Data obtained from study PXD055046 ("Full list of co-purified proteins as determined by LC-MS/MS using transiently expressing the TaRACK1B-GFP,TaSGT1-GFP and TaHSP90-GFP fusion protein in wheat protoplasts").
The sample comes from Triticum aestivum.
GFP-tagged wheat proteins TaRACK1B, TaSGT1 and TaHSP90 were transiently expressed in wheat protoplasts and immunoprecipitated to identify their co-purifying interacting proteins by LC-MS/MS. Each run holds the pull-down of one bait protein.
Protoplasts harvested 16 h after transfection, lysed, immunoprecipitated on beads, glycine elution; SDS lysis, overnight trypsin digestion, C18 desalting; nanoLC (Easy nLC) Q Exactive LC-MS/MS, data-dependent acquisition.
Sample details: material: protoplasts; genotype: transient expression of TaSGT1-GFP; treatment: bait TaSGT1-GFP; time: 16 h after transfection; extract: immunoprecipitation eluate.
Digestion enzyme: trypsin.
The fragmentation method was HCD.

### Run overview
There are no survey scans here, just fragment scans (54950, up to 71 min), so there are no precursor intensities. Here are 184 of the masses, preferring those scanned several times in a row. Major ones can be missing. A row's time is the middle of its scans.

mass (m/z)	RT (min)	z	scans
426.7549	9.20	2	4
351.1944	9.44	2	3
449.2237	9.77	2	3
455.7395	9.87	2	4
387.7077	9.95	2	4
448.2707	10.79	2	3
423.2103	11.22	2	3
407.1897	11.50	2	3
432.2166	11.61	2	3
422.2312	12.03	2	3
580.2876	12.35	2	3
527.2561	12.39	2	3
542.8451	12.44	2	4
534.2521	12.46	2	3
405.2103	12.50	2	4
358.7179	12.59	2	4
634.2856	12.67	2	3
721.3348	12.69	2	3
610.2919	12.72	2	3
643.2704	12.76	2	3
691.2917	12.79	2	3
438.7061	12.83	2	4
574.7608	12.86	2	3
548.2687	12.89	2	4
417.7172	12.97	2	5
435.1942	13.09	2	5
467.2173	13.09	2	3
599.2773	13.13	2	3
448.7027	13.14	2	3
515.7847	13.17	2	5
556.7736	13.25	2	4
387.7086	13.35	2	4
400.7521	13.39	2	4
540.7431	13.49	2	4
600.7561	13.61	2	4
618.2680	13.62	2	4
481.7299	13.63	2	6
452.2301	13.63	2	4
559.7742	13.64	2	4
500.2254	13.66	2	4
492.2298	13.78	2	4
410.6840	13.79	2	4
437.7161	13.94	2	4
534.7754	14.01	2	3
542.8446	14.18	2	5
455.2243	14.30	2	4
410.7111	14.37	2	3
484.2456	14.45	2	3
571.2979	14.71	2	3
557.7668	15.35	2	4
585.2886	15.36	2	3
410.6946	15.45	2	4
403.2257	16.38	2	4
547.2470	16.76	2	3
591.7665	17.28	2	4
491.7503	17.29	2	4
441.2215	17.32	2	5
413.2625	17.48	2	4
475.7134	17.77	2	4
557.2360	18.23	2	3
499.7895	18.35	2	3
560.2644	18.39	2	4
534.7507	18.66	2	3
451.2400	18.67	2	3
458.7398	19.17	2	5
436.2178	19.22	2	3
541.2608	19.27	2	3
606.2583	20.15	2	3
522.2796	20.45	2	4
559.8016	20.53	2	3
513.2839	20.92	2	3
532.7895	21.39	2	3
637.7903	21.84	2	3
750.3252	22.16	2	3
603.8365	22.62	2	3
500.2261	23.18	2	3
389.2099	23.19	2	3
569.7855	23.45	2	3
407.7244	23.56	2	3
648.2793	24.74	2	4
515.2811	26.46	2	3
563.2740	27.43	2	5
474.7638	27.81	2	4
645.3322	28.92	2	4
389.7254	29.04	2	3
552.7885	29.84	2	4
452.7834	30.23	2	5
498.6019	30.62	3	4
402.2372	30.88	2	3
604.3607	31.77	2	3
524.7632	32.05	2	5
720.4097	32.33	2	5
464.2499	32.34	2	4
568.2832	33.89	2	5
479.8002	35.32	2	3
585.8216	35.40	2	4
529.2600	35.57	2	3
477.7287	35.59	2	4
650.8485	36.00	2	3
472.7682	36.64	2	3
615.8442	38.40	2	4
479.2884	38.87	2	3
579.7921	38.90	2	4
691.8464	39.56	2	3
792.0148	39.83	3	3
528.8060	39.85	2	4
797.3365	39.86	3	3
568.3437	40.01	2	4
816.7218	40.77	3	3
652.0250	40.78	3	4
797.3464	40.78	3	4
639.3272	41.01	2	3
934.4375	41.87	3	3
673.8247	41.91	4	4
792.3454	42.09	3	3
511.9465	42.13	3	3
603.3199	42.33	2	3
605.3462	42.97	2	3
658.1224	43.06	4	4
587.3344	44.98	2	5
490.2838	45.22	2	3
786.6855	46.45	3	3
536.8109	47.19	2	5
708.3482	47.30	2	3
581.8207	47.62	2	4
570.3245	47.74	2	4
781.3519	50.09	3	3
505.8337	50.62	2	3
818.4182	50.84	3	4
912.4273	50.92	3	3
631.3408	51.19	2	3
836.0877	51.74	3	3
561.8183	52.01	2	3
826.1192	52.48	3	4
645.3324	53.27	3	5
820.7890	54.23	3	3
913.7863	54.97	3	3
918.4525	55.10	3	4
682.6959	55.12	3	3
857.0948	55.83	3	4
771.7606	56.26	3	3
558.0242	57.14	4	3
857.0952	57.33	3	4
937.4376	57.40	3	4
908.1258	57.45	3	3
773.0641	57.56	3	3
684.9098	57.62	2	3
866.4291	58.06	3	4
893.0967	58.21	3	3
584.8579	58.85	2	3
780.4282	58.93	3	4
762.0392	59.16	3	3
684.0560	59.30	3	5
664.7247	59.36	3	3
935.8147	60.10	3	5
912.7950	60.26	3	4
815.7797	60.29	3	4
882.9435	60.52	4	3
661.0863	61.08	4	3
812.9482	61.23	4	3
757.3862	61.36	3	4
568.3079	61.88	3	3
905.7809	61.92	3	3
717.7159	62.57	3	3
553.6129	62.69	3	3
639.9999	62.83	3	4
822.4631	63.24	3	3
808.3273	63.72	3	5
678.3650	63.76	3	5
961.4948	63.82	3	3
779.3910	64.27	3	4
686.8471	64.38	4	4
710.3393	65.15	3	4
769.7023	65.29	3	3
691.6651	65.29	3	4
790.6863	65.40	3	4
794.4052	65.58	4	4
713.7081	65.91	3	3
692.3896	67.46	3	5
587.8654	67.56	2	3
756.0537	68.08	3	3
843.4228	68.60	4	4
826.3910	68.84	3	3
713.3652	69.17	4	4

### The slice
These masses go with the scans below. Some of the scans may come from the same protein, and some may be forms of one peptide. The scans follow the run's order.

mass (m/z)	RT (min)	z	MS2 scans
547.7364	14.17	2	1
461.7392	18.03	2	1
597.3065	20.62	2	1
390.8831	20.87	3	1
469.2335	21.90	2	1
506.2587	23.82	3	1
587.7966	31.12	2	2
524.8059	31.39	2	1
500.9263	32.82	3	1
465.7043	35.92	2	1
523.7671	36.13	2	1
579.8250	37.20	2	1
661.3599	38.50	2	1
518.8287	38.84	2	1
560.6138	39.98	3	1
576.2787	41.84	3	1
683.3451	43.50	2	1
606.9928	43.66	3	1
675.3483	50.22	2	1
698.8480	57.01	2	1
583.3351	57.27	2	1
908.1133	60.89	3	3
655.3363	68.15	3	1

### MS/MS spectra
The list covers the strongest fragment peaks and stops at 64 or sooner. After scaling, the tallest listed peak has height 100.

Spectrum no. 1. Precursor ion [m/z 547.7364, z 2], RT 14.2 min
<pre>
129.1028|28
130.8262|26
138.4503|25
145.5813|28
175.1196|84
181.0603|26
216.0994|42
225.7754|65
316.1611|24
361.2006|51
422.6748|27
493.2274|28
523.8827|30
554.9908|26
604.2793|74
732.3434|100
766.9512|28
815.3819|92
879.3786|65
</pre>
What each peak is:
175.1196 → y1
361.2006 → y2
604.2793 → y4
732.3434 → y5
879.3786 → y6
216.0994 → b2
815.3819 → y6-64
Proposed peptides:
* TNM[Oxidation]QENWR, probability 99%
Protein: Catalase (Cat3-A1, A0A0H4MC38)

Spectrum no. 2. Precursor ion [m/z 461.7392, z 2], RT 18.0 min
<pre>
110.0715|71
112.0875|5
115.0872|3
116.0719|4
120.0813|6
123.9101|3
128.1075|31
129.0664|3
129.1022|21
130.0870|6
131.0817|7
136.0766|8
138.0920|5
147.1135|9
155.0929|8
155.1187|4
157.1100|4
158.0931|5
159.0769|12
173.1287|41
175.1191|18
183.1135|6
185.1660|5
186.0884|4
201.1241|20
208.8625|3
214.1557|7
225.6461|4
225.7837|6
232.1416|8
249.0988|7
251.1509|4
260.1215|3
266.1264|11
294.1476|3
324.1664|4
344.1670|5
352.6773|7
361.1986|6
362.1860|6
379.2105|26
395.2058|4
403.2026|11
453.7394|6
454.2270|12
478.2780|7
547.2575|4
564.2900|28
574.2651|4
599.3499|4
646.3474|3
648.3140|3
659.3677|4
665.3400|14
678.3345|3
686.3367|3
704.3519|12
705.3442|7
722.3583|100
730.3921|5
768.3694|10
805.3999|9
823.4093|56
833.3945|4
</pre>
What each peak is:
175.1191 → y1
232.1416 → y2
379.2105 → y3
564.2900 → y5
665.3400 → y6
722.3583 → y7
823.4093 → y8
201.1241 → b2
157.1100 → y1-18
158.0931 → y1-17
361.1986 → y3-18
362.1860 → y3-17
648.3140 → y6-17
324.1664 → y6-18^2
704.3519 → y7-18
352.6773 → y7-18^2
805.3999 → y8-18
403.2026 → y8-18^2
183.1135 → b2-18
173.1287 → a2
131.0817 → internal-TG-28
159.0769 → internal-TG
186.0884 → internal-GQ
112.0875 → immonium R-17
120.0813 → immonium F
Proposed peptides:
* VTGTGQFGR, probability 99%
Protein: Dihydrolipoamide acetyltransferase component of pyruvate dehydrogenase complex (CFC21_074461, A0A9R1KWC0)

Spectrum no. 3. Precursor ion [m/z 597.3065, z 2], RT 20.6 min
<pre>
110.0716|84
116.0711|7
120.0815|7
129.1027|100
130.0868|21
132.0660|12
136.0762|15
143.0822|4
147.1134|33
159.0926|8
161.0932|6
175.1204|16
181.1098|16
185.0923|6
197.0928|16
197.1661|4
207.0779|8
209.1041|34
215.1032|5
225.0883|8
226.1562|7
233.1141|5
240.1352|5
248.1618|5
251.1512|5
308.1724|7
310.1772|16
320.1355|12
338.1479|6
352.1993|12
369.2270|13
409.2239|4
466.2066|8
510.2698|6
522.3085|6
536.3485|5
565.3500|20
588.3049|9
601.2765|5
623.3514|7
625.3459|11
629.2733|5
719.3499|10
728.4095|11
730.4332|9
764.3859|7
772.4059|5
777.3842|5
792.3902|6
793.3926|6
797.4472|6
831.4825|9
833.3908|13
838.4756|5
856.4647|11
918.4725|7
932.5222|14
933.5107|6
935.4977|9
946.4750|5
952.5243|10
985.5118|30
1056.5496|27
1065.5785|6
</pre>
What each peak is:
175.1204 → y1
369.2270 → y3
565.3500 → y5
728.4095 → y6
856.4647 → y7
985.5118 → y8
1056.5496 → y9
209.1041 → b2
338.1479 → b3
466.2066 → b4
629.2733 → b5
352.1993 → y3-17
320.1355 → b3-18
181.1098 → a2
601.2765 → a5
588.3049 → precursor-18^2
110.0716 → immonium H
136.0762 → immonium Y
Proposed peptides:
* HAEQYPVPPR, probability 99%
Protein: Catalase (Cat3-A1, A0A0H4MC38)

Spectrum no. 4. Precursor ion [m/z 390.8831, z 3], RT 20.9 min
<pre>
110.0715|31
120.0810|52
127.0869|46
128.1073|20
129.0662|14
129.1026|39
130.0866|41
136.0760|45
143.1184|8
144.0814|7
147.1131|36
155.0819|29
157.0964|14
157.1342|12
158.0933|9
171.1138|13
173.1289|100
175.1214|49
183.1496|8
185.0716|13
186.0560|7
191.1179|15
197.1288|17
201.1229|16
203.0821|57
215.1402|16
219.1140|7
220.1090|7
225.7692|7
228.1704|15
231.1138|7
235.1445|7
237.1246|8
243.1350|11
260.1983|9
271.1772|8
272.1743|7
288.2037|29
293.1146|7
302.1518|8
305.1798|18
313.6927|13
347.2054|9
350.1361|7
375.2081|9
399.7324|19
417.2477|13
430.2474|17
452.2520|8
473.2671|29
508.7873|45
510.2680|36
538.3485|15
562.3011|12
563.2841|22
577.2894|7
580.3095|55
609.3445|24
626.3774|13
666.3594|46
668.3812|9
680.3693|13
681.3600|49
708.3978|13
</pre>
What each peak is:
175.1214 → y1
272.1743 → y2
626.3774 → y5
313.6927 → y5^2
399.7324 → y7^2
473.2671 → y8^2
508.7873 → y9^2
155.0819 → b2
158.0933 → y1-17
609.3445 → y5-17
305.1798 → y5-17^2
127.0869 → a2
120.0810 → immonium F
Proposed peptides:
* GPAFTAPTRPR, probability 99%
Protein: Ribosomal protein (CFC21_012140, A0A9R1IWT2)

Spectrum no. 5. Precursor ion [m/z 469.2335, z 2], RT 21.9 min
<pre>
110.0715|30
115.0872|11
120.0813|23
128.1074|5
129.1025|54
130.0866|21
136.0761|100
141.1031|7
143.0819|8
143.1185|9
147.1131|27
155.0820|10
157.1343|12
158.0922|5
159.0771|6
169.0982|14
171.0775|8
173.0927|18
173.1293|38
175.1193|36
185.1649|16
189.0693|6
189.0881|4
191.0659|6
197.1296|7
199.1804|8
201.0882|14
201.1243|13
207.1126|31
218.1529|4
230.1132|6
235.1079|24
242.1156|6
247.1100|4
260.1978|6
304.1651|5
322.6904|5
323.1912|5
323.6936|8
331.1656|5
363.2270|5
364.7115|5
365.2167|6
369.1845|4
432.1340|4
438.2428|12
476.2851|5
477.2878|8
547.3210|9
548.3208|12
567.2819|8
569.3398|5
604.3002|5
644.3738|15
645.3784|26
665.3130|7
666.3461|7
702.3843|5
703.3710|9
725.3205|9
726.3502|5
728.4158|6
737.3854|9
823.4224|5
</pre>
What each peak is:
147.1131 → y1
218.1529 → y2
365.2167 → y3
567.2819 → y5
666.3461 → y6
737.3854 → y7
201.0882 → b2
129.1025 → y1-18
130.0866 → y1-17
201.1243 → y2-17
173.0927 → a2
120.0813 → immonium F
Proposed peptides:
* AEAVSDFAK, probability 90%
Protein: RNA helicase (LOC123052578, A0A3B6DAY4)

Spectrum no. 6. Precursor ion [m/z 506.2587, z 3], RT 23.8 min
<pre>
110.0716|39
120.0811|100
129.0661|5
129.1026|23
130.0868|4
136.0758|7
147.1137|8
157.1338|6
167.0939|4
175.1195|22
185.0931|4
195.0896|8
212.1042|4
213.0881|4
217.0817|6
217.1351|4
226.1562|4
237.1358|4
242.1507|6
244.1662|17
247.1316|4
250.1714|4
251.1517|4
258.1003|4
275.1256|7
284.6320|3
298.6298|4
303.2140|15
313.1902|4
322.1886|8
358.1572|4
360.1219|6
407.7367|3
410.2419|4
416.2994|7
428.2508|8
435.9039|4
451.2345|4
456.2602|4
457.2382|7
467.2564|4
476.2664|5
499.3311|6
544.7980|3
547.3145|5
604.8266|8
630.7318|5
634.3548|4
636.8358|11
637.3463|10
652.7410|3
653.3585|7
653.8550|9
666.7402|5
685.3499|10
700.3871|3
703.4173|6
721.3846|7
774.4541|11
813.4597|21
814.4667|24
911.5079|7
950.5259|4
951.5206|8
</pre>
What each peak is:
147.1137 → y1
244.1662 → y2
428.2508 → y4
703.4173 → y6
774.4541 → y7
911.5079 → y8
456.2602 → y8^2
636.8358 → y11^2
685.3499 → y12^2
457.2382 → y12^3
129.1026 → y1-18
130.0868 → y1-17
226.1562 → y2-18
313.1902 → y3-18
410.2419 → y4-18
604.8266 → y11-64^2
217.1351 → a2
185.0931 → internal-PS
213.0881 → internal-PD
237.1358 → internal-VH
360.1219 → internal-PDM[Oxidation]
110.0716 → immonium H
120.0811 → immonium F
Proposed peptides:
* FPDM[Oxidation]VHAFKPSPK, probability 99%
Protein: Catalase (Cat3-A1, A0A0H4MC38)

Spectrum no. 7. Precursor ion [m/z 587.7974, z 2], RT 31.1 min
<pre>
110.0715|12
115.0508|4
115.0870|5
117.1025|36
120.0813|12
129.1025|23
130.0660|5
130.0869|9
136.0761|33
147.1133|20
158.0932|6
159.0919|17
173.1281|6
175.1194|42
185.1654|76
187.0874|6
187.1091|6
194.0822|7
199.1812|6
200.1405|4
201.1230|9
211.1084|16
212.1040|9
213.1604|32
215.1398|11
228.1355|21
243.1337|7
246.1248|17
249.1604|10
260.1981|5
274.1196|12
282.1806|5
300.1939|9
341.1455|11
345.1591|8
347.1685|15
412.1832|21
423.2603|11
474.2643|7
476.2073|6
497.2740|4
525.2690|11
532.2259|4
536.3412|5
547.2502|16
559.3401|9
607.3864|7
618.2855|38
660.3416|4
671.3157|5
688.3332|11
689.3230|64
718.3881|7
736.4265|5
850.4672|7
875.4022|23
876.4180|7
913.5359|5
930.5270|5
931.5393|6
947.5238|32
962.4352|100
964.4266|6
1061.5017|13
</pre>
What each peak is:
175.1194 → y1
347.1685 → y3
476.2073 → y4
547.2502 → y5
618.2855 → y6
689.3230 → y7
875.4022 → y8
962.4352 → y9
1061.5017 → y10
213.1604 → b2
300.1939 → b3
158.0932 → y1-17
671.3157 → y7-18
282.1806 → b3-18
185.1654 → a2
187.1091 → internal-VS
246.1248 → internal-SW-28
274.1196 → internal-SW
345.1591 → internal-SWA
159.0919 → immonium W
Proposed peptides:
* IVSWAAAEGDR, probability 99%
Protein: Dihydrolipoamide acetyltransferase component of pyruvate dehydrogenase complex (CFC21_074461, A0A9R1KWC0)

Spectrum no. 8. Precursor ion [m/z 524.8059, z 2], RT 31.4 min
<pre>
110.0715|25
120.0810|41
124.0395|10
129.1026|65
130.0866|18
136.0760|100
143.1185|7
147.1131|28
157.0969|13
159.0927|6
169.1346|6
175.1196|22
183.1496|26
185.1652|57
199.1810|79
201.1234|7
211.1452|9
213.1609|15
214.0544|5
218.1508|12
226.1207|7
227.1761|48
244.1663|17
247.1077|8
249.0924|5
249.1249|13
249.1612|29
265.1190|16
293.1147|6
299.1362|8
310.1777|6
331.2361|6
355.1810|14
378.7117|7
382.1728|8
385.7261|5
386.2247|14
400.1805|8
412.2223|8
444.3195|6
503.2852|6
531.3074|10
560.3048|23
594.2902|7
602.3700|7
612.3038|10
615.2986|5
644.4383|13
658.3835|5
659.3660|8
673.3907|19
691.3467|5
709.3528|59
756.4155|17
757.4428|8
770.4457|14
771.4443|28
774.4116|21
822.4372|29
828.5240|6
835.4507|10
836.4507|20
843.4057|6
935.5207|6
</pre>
What each peak is:
147.1131 → y1
218.1508 → y2
331.2361 → y3
444.3195 → y4
644.4383 → y6
157.0969 → b2
130.0866 → y1-17
201.1234 → y2-17
828.5240 → y8-64
129.1026 → a2
Proposed peptides:
* GVTM[Oxidation]TVLLAK, probability 90%
Protein: Dihydrolipoamide acetyltransferase component of pyruvate dehydrogenase complex (CFC21_074461, A0A9R1KWC0)

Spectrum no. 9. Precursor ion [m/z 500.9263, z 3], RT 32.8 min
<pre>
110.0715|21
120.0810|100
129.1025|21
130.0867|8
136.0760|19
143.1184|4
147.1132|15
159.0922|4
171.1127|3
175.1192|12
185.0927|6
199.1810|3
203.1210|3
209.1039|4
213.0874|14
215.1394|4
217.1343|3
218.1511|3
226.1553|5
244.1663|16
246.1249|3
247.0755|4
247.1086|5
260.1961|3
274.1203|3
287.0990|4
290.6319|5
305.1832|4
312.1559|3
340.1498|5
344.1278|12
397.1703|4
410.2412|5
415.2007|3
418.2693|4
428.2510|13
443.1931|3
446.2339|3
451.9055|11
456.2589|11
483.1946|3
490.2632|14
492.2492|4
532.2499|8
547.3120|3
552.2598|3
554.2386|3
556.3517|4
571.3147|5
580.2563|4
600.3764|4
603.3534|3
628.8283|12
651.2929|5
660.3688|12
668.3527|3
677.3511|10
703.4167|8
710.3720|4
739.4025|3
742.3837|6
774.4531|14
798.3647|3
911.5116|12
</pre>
Compared with scan 6, this peptide measures about 16.00 Da lighter. Shared peaks include scan 6's y1, y2, y4, y6, y7, y8 and y8^2. Moved by the same mass, divided by the ion's charge: that scan's y11^2 to 628.8283, y12^2 to 677.3511, y12^3 to 451.9055.
What each peak is:
147.1132 → y1
244.1663 → y2
428.2510 → y4
556.3517 → y5
703.4167 → y6
774.4531 → y7
911.5116 → y8
456.2589 → y8^2
571.3147 → y10^2
628.8283 → y11^2
677.3511 → y12^2
451.9055 → y12^3
798.3647 → b7
129.1025 → y1-18
130.0867 → y1-17
226.1553 → y2-18
410.2412 → y4-18
668.3527 → y12-18^2
217.1343 → a2
185.0927 → internal-PS
209.1039 → internal-HA
213.0874 → internal-PD
247.0755 → internal-DM
344.1278 → internal-PDM
580.2563 → internal-PDMVH
651.2929 → internal-PDMVHA
110.0715 → immonium H
120.0810 → immonium F
Proposed peptides:
* FPDMVHAFKPSPK, probability 99%
Protein: Catalase (Cat3-A1, A0A0H4MC38)

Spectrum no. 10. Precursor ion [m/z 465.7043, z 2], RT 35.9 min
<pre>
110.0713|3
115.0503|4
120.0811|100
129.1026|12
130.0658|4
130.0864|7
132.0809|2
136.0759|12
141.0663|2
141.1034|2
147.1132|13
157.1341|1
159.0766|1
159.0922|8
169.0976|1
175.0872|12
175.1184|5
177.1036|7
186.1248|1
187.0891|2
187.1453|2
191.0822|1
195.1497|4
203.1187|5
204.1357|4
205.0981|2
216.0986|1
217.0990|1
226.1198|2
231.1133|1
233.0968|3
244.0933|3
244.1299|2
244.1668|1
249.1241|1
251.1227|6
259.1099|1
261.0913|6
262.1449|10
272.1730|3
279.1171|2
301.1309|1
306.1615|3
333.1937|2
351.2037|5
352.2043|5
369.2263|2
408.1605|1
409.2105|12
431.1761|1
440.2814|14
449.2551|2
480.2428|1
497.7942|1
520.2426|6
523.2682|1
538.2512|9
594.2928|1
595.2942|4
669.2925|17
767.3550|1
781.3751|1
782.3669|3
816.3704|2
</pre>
What each peak is:
147.1132 → y1
409.2105 → y3
538.2512 → y4
669.2925 → y5
816.3704 → y6
115.0503 → b2
129.1026 → y1-18
130.0864 → y1-17
244.1299 → y2-18
520.2426 → y4-18
177.1036 → internal-GF-28
205.0981 → internal-GF
233.0968 → internal-ME-28
251.1227 → internal-FM-28
261.0913 → internal-ME
279.1171 → internal-FM
408.1605 → internal-FME
120.0811 → immonium F
Proposed peptides:
* GGFMEFDK, probability 99%
Protein: Ribosomal protein (CFC21_012140, A0A9R1IWT2)

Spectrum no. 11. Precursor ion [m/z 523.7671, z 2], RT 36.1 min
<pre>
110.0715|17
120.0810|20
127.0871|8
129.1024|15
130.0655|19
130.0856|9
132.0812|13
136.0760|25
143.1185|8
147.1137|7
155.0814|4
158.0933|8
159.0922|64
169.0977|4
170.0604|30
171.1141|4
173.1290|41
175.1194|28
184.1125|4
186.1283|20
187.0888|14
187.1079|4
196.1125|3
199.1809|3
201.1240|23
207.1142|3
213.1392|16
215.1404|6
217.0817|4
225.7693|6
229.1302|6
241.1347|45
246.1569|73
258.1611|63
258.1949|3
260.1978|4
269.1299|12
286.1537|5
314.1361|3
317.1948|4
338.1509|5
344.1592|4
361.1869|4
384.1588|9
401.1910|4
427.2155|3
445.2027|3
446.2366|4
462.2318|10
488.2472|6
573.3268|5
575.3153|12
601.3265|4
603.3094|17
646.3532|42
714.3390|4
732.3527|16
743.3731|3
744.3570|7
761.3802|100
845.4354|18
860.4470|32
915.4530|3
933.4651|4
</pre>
What each peak is:
175.1194 → y1
246.1569 → y2
361.1869 → y3
462.2318 → y4
575.3153 → y5
646.3532 → y6
761.3802 → y7
860.4470 → y8
286.1537 → b2
158.0933 → y1-17
229.1302 → y2-17
344.1592 → y3-17
445.2027 → y4-17
743.3731 → y7-18
744.3570 → y7-17
258.1611 → a2
215.1404 → internal-LT
217.0817 → internal-TD
159.0922 → immonium W
Proposed peptides:
* WVDALTDAR, probability 99%
Protein: Catalase (Cat3-A1, A0A0H4MC38)

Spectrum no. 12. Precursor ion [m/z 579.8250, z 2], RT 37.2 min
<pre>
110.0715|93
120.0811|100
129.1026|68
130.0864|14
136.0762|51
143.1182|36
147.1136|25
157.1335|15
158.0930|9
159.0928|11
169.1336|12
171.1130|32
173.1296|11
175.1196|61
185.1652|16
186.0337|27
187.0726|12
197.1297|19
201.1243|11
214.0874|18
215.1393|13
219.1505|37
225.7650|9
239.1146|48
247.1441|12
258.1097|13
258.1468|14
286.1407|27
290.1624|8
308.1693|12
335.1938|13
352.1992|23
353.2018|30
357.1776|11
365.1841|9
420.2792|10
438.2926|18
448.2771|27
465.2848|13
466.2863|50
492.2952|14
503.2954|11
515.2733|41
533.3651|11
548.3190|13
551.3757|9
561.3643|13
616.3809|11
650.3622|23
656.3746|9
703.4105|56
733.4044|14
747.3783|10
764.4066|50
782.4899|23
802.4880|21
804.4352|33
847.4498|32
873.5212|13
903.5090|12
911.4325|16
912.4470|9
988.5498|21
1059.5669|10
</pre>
What each peak is:
175.1196 → y1
503.2954 → y4
616.3809 → y5
703.4105 → y6
802.4880 → y7
873.5212 → y8
988.5498 → y9
171.1130 → b2
286.1407 → b3
357.1776 → b4
158.0930 → y1-17
143.1182 → a2
258.1468 → a3
258.1097 → internal-ADA
Proposed peptides:
* VADAVSLINTR, probability 99%
Protein: Uncharacterized protein (A0A3B6SEG4)

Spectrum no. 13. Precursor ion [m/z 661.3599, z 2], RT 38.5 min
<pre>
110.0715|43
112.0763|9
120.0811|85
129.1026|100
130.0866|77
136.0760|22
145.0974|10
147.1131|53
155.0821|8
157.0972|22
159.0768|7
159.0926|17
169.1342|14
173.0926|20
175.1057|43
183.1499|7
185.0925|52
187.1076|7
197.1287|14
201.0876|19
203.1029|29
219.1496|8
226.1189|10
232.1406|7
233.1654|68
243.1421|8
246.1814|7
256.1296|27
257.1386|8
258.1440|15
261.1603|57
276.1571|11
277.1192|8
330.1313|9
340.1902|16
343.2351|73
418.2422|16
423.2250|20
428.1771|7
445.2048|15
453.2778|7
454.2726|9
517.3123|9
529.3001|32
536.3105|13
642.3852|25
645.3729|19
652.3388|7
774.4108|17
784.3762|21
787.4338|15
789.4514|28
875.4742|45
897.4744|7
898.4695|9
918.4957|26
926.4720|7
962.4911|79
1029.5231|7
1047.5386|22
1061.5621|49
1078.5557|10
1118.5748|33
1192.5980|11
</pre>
What each peak is:
232.1406 → y2
418.2422 → y4
517.3123 → y5
645.3729 → y6
774.4108 → y7
875.4742 → y8
962.4911 → y9
1061.5621 → y10
261.1603 → b2
233.1654 → a2
120.0811 → immonium F
Proposed peptides:
* LFVSTEQVSVGR, probability 99%
Protein: MACPF domain-containing protein (LOC123070609, A0A9R1FK77)

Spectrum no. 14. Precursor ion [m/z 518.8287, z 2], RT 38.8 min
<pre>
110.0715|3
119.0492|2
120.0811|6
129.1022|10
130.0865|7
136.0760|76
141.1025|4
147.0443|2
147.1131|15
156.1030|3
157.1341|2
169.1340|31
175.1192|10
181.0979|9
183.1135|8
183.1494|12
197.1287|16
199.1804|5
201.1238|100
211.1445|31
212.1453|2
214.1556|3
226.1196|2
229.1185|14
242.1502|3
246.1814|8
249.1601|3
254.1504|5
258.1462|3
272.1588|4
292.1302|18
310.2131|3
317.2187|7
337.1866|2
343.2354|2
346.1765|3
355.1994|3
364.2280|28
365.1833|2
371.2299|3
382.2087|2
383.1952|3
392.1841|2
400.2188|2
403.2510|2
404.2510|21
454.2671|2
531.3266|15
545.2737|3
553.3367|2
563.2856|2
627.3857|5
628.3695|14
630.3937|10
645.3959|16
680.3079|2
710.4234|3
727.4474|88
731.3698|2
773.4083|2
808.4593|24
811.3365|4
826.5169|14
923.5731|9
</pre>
What each peak is:
175.1192 → y1
531.3266 → y5
630.3937 → y6
727.4474 → y7
364.2280 → y7^2
826.5169 → y8
923.5731 → y9
211.1445 → b2
310.2131 → b3
710.4234 → y7-17
183.1494 → a2
254.1504 → internal-PVG
258.1462 → internal-VGT
355.1994 → internal-PVGT
454.2671 → internal-PVGTV
553.3367 → internal-PVGTVV
212.1453 → b2 isotope
Proposed peptides:
* IPVPVGTVVR, probability 99%
Protein: Obg domain-containing protein (LOC123113737, A0A3B6LTW6)

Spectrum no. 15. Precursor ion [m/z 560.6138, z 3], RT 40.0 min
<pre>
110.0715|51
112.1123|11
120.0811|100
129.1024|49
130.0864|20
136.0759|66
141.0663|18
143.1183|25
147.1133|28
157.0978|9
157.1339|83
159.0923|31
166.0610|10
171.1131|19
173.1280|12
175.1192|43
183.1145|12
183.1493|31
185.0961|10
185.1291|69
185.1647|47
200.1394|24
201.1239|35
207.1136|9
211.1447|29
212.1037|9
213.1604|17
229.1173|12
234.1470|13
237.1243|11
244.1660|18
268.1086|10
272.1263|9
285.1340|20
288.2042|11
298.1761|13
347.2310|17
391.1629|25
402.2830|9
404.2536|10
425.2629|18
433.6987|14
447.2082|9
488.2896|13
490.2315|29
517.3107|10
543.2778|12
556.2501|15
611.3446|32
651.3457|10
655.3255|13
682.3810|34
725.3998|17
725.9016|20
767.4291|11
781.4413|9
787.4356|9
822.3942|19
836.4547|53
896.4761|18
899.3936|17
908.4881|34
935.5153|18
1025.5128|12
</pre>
What each peak is:
175.1192 → y1
288.2042 → y2
425.2629 → y3
611.3446 → y4
682.3810 → y5
781.4413 → y6
896.4761 → y7
1025.5128 → y8
285.1340 → b2
556.2501 → b5
655.3255 → b6
899.3936 → b8
272.1263 → internal-DGV
110.0715 → immonium H
120.0811 → immonium F
159.0923 → immonium W
Proposed peptides:
* FHDGVVEDVAWHLR, probability 99%
Protein: Histone-binding protein RBBP4-like N-terminal domain-containing protein (CFC21_079366, A0A9R1I004)

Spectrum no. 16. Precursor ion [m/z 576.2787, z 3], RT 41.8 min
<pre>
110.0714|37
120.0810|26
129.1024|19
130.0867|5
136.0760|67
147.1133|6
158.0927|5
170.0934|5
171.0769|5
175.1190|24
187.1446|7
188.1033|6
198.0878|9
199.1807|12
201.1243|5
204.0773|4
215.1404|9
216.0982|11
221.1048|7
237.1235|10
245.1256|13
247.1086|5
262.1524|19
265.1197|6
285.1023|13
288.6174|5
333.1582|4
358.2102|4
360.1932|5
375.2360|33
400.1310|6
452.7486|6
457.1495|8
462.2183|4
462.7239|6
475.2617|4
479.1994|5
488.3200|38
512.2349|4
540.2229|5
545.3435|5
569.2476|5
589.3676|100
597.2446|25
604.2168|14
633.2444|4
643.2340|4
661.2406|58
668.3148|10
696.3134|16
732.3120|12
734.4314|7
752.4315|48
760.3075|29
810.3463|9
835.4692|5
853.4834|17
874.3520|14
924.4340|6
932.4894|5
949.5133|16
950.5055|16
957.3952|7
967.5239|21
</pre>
What each peak is:
175.1190 → y1
262.1524 → y2
375.2360 → y3
488.3200 → y4
589.3676 → y5
752.4315 → y6
853.4834 → y7
967.5239 → y8
285.1023 → b2
400.1310 → b3
457.1495 → b4
604.2168 → b5
661.2406 → b6
760.3075 → b7
874.3520 → b8
158.0927 → y1-17
245.1256 → y2-17
358.2102 → y3-17
835.4692 → y7-18
949.5133 → y8-18
475.2617 → y8-18^2
221.1048 → b2-64
540.2229 → b5-64
597.2446 → b6-64
643.2340 → b6-18
696.3134 → b7-64
957.3952 → b9-18
479.1994 → b9-18^2
633.2444 → a6
732.3120 → a7
187.1446 → internal-TL-28
188.1033 → internal-NT-28
198.0878 → internal-NT-18
201.1243 → internal-IS
215.1404 → internal-TL
216.0982 → internal-NT
237.1235 → internal-TY-28
247.1086 → internal-TY-18
265.1197 → internal-TY
110.0714 → immonium H
120.0810 → immonium F
136.0760 → immonium Y
Proposed peptides:
* HM[Oxidation]DGFGVNTYTLISR, probability 99%
Protein: Catalase (Cat3-A1, A0A0H4MC38)

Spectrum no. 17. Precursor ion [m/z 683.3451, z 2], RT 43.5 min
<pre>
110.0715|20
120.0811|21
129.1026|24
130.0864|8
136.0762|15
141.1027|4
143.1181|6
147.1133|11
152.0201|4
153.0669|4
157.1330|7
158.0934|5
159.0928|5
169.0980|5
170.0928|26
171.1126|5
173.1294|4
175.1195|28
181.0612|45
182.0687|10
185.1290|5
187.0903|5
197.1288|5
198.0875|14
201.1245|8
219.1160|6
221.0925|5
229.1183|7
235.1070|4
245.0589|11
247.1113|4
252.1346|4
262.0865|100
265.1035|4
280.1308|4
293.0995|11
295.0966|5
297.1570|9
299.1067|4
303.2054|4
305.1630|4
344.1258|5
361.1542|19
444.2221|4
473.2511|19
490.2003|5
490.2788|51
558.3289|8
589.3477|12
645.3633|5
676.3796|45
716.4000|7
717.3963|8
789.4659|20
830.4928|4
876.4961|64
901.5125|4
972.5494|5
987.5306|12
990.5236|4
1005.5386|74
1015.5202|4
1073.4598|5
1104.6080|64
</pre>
What each peak is:
175.1195 → y1
490.2788 → y4
589.3477 → y5
676.3796 → y6
789.4659 → y7
876.4961 → y8
1005.5386 → y9
1104.6080 → y10
262.0865 → b2
361.1542 → b3
490.2003 → b4
158.0934 → y1-17
305.1630 → y2-17
473.2511 → y4-17
987.5306 → y9-18
198.0875 → b2-64
245.0589 → b2-17
297.1570 → b3-64
344.1258 → b3-17
141.1027 → internal-PA-28
169.0980 → internal-PA
173.1294 → internal-SL-28
197.1288 → internal-VP
201.1245 → internal-SL
219.1160 → internal-M[Oxidation]V-28
229.1183 → internal-VE
247.1113 → internal-M[Oxidation]V
120.0811 → immonium F
Proposed peptides:
* NM[Oxidation]VESLSVPAFR, probability 99%
Protein: Dihydrolipoamide acetyltransferase component of pyruvate dehydrogenase complex (CFC21_074461, A0A9R1KWC0)

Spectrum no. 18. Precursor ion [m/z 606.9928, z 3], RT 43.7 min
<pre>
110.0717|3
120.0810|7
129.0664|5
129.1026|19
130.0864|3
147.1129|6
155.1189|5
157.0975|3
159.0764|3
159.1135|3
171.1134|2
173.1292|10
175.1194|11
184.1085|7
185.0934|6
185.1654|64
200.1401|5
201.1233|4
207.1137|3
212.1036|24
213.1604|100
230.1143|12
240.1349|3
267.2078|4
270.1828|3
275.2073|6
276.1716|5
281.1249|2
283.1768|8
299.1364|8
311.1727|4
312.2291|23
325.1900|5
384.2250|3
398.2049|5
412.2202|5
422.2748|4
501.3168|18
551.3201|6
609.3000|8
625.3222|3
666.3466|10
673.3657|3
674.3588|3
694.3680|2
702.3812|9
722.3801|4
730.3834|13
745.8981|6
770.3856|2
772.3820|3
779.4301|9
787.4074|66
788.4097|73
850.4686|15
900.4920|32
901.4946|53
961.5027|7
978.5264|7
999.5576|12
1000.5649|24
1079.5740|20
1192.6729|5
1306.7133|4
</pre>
What each peak is:
147.1129 → y1
275.2073 → y2
422.2748 → y3
551.3201 → y4
666.3466 → y5
779.4301 → y6
850.4686 → y7
978.5264 → y8
1079.5740 → y9
1306.7133 → y11
702.3812 → y12^2
745.8981 → y13^2
129.0664 → b2
230.1143 → b3
129.1026 → y1-18
130.0864 → y1-17
961.5027 → y8-17
212.1036 → b3-18
311.1727 → b4-18
398.2049 → b5-18
609.3000 → b7-18
722.3801 → b8-18
281.1249 → internal-SPN-18
299.1364 → internal-SPN
325.1900 → internal-PNI
412.2202 → internal-SPNI
120.0810 → immonium F
Proposed peptides:
* AGTVSPNITQAIDEFKK, probability 99%
Protein: Ribosomal protein (CFC21_012140, A0A9R1IWT2)

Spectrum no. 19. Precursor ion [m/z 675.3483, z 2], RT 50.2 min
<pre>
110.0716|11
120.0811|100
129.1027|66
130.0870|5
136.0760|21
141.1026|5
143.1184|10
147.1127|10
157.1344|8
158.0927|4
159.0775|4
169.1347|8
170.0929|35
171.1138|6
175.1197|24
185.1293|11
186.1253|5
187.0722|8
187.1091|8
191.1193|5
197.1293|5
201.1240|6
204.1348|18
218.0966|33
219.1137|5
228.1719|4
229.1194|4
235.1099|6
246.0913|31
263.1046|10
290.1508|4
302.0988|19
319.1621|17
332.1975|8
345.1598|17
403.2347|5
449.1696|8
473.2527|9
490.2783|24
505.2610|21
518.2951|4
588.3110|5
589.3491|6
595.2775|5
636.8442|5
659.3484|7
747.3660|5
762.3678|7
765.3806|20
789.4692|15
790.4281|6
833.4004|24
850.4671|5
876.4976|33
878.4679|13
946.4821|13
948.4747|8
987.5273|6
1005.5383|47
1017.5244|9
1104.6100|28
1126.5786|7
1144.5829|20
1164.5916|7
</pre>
Against scan 17, this peptide measures about 15.99 Da lighter. Recurring here: scan 17's y1, y4, y5, y7, y8, y9 and y10. Moved by the same mass: scan 17's b2 to 246.0913, b3 to 345.1598.
What each peak is:
175.1197 → y1
490.2783 → y4
589.3491 → y5
789.4692 → y7
876.4976 → y8
1005.5383 → y9
1104.6100 → y10
246.0913 → b2
345.1598 → b3
158.0927 → y1-17
473.2527 → y4-17
659.3484 → y6-17
987.5273 → y9-18
218.0966 → a2
169.1347 → internal-VP-28
187.1091 → internal-SV
191.1193 → internal-AF-28
197.1293 → internal-VP
201.1240 → internal-SL
219.1137 → internal-AF
229.1194 → internal-VE
120.0811 → immonium F
Proposed peptides:
* NMVESLSVPAFR, probability 99%
Protein: Dihydrolipoamide acetyltransferase component of pyruvate dehydrogenase complex (CFC21_074461, A0A9R1KWC0)

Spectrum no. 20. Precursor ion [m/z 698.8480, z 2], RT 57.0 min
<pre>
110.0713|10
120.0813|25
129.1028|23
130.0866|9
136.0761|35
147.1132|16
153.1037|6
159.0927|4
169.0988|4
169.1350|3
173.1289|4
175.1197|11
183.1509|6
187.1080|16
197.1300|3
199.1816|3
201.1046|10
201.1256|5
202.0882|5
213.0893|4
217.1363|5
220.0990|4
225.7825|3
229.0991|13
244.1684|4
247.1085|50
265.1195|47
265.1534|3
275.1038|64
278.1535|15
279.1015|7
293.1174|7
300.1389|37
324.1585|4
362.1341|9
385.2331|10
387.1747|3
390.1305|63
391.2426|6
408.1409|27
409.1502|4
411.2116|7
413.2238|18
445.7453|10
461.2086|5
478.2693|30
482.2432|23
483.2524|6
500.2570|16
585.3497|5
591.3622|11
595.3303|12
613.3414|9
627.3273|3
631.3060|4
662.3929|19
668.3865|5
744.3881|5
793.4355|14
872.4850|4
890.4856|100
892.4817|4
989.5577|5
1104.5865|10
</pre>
What each peak is:
147.1132 → y1
278.1535 → y2
391.2426 → y3
478.2693 → y4
591.3622 → y5
662.3929 → y6
793.4355 → y7
890.4856 → y8
445.7453 → y8^2
989.5577 → y9
1104.5865 → y10
293.1174 → b2
408.1409 → b3
129.1028 → y1-18
130.0866 → y1-17
872.4850 → y8-18
275.1038 → b2-18
390.1305 → b3-18
265.1195 → a2
169.1350 → internal-VP-28
173.1289 → internal-IS-28
197.1300 → internal-VP
201.1046 → internal-PM-28
201.1256 → internal-IS
229.0991 → internal-PM
300.1389 → internal-PMA
413.2238 → internal-PMAI
500.2570 → internal-PMAIS
613.3414 → internal-PMAISL
136.0761 → immonium Y
Proposed peptides:
* EYDVPMAISLMK, probability 99%
Protein: Ribosomal protein (CFC21_012140, A0A9R1IWT2)

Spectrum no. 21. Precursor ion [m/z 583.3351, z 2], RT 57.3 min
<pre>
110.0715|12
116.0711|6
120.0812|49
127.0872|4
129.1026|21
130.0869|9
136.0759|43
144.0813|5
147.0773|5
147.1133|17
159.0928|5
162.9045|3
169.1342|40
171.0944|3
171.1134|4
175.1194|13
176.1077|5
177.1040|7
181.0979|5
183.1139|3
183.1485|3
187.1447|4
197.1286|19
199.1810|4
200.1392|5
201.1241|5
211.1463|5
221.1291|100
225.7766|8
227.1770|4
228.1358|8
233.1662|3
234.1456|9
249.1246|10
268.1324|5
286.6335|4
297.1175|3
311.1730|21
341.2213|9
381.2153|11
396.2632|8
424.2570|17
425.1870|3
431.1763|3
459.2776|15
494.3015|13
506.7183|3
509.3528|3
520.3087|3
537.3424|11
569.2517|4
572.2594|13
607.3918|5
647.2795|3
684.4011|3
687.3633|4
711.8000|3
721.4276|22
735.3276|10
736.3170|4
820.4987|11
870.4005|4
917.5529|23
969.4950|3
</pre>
What each peak is:
147.1133 → y1
234.1456 → y2
381.2153 → y3
494.3015 → y4
607.3918 → y5
721.4276 → y6
820.4987 → y7
917.5529 → y8
459.2776 → y8^2
249.1246 → b2
129.1026 → y1-18
130.0869 → y1-17
221.1291 → a2
169.1342 → internal-PV-28
197.1286 → internal-PV
199.1810 → internal-IL-28
200.1392 → internal-NI-28
227.1770 → internal-IL
228.1358 → internal-NI
311.1730 → internal-PVN
341.2213 → internal-NIL
424.2570 → internal-PVNI
537.3424 → internal-PVNIL
120.0812 → immonium F
Proposed peptides:
* TFPVNILFSK, probability 99%
Protein: RNA helicase (LOC123052578, A0A3B6DAY4)

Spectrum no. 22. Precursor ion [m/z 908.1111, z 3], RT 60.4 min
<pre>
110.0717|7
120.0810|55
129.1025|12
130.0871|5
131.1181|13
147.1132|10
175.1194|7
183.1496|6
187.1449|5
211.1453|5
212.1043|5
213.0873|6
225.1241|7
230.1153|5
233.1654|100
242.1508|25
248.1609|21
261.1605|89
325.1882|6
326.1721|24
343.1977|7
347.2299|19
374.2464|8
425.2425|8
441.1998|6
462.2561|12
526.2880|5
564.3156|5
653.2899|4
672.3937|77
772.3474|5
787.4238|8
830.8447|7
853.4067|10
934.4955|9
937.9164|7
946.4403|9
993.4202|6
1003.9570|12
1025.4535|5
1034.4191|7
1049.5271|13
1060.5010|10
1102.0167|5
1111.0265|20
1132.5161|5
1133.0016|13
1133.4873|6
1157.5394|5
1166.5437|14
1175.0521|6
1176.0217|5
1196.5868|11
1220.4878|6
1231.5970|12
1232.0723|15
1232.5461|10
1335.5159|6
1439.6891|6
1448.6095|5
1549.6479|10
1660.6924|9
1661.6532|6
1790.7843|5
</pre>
What each peak is:
147.1132 → y1
248.1609 → y2
347.2299 → y3
462.2561 → y4
672.3937 → y6
787.4238 → y7
934.4955 → y8
1049.5271 → y9
1196.5868 → y10
1439.6891 → y12
853.4067 → y14^2
946.4403 → y16^2
1003.9570 → y17^2
1060.5010 → y18^2
1111.0265 → y19^2
1175.0521 → y20^2
1231.5970 → y21^2
261.1605 → b2
374.2464 → b3
129.1025 → y1-18
130.0871 → y1-17
937.9164 → y16-17^2
1102.0167 → y19-18^2
1166.5437 → y20-17^2
233.1654 → a2
183.1496 → internal-PL-28
211.1453 → internal-PL
212.1043 → internal-QT-18
213.0873 → internal-DP
230.1153 → internal-QT
242.1508 → internal-IQ
325.1882 → internal-IQT-18
326.1721 → internal-DPL
343.1977 → internal-IQT
425.2425 → internal-PLDV
441.1998 → internal-DPLD
526.2880 → internal-PLDVT
110.0717 → immonium H
120.0810 → immonium F
Proposed peptides:
* LFIQTIDADHEDKFDFDPLDVTK, probability 99%
Protein: Catalase (Cat3-A1, A0A0H4MC38)

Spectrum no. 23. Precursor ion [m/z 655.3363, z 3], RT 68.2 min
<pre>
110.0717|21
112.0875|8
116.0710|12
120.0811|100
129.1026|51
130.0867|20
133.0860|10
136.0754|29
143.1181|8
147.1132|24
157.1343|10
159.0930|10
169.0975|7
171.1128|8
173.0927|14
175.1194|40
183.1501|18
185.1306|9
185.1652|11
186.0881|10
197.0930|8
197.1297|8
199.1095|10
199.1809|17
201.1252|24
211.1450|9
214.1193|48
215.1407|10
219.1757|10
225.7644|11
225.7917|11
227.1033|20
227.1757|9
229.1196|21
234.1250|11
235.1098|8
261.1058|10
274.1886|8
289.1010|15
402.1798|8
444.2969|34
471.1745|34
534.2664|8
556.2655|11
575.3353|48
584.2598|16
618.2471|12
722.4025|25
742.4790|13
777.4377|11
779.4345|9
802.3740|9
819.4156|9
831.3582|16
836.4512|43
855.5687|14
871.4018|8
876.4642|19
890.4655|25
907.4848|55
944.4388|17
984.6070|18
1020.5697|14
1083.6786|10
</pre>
What each peak is:
175.1194 → y1
274.1886 → y2
444.2969 → y4
575.3353 → y5
722.4025 → y6
836.4512 → y7
907.4848 → y8
1020.5697 → y9
214.1193 → b2
831.3582 → b7
944.4388 → b8
819.4156 → y7-17
890.4655 → y8-17
197.0930 → b2-17
143.1181 → internal-AV-28
157.1343 → internal-IA-28
171.1128 → internal-AV
185.1306 → internal-IA
186.0881 → internal-AN
199.1095 → internal-PE-28
199.1809 → internal-LI-28
201.1252 → internal-DL-28
227.1033 → internal-PE
227.1757 → internal-LI
229.1196 → internal-DL
471.1745 → internal-PEED
584.2598 → internal-PEEDL
112.0875 → immonium R-17
120.0811 → immonium F
Proposed peptides:
* VNFPEEDLIANFMAVVR, probability 99%
Protein: Ribosomal protein (CFC21_012140, A0A9R1IWT2)

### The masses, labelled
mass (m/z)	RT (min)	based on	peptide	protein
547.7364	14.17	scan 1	TNM[Oxidation]QENWR	Cat3-A1
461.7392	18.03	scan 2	VTGTGQFGR	Dihydrolipoamide acetyltransferase component of pyruvate dehydrogenase complex (A0A9R1KWC0)
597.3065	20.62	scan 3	HAEQYPVPPR	Cat3-A1
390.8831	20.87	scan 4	GPAFTAPTRPR	Ribosomal protein (A0A9R1IWT2)
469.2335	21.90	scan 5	AEAVSDFAK	RNA helicase (A0A3B6DAY4)
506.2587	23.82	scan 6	FPDM[Oxidation]VHAFKPSPK	Cat3-A1
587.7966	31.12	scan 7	IVSWAAAEGDR	Dihydrolipoamide acetyltransferase component of pyruvate dehydrogenase complex (A0A9R1KWC0)
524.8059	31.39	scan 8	GVTM[Oxidation]TVLLAK	Dihydrolipoamide acetyltransferase component of pyruvate dehydrogenase complex (A0A9R1KWC0)
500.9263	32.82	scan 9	FPDMVHAFKPSPK	Cat3-A1
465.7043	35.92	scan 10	GGFMEFDK	Ribosomal protein (A0A9R1IWT2)
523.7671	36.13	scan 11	WVDALTDAR	Cat3-A1
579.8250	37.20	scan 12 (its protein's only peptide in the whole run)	VADAVSLINTR	Uncharacterized protein (A0A3B6SEG4) (rests on one peptide)
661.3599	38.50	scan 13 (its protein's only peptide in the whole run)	LFVSTEQVSVGR	MACPF domain-containing protein (A0A9R1FK77) (rests on one peptide)
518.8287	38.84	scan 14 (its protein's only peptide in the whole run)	IPVPVGTVVR	Obg domain-containing protein (A0A3B6LTW6) (rests on one peptide)
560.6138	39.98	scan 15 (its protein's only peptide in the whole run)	FHDGVVEDVAWHLR	Histone-binding protein RBBP4-like N-terminal domain-containing protein (A0A9R1I004) (rests on one peptide)
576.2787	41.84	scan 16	HM[Oxidation]DGFGVNTYTLISR	Cat3-A1
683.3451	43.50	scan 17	NM[Oxidation]VESLSVPAFR	Dihydrolipoamide acetyltransferase component of pyruvate dehydrogenase complex (A0A9R1KWC0)
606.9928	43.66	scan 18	AGTVSPNITQAIDEFKK	Ribosomal protein (A0A9R1IWT2)
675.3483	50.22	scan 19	NMVESLSVPAFR	Dihydrolipoamide acetyltransferase component of pyruvate dehydrogenase complex (A0A9R1KWC0)
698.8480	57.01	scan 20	EYDVPMAISLMK	Ribosomal protein (A0A9R1IWT2)
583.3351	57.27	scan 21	TFPVNILFSK	RNA helicase (A0A3B6DAY4)
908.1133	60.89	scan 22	LFIQTIDADHEDKFDFDPLDVTK	Cat3-A1
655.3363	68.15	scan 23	VNFPEEDLIANFMAVVR	Ribosomal protein (A0A9R1IWT2)

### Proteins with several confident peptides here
- Scans 1, 3, 6, 9, 11, 16 and 22: 6 peptides of Catalase (Cat3-A1, A0A0H4MC38). These scans cover residues 151-171, 201-215, 269-291, 402-411 and 450-458 of its 492 residues.
- Scans 2, 7, 8, 17 and 19: 4 peptides of Dihydrolipoamide acetyltransferase component of pyruvate dehydrogenase complex (CFC21_074461, A0A9R1KWC0). These scans cover residues 65-75, 198-206, 269-280 and 301-310 of its 475 residues.
- Scans 4, 10, 18, 20 and 23: 5 peptides of Ribosomal protein (CFC21_012140, A0A9R1IWT2). These scans cover residues 90-100, 130-141, 216-223, 252-268 and 288-304 of its 348 residues.
- Scans 5 and 21: 2 peptides of RNA helicase (LOC123052578, A0A3B6DAY4). These scans cover residues 687-695 and 882-891 of its 1403 residues.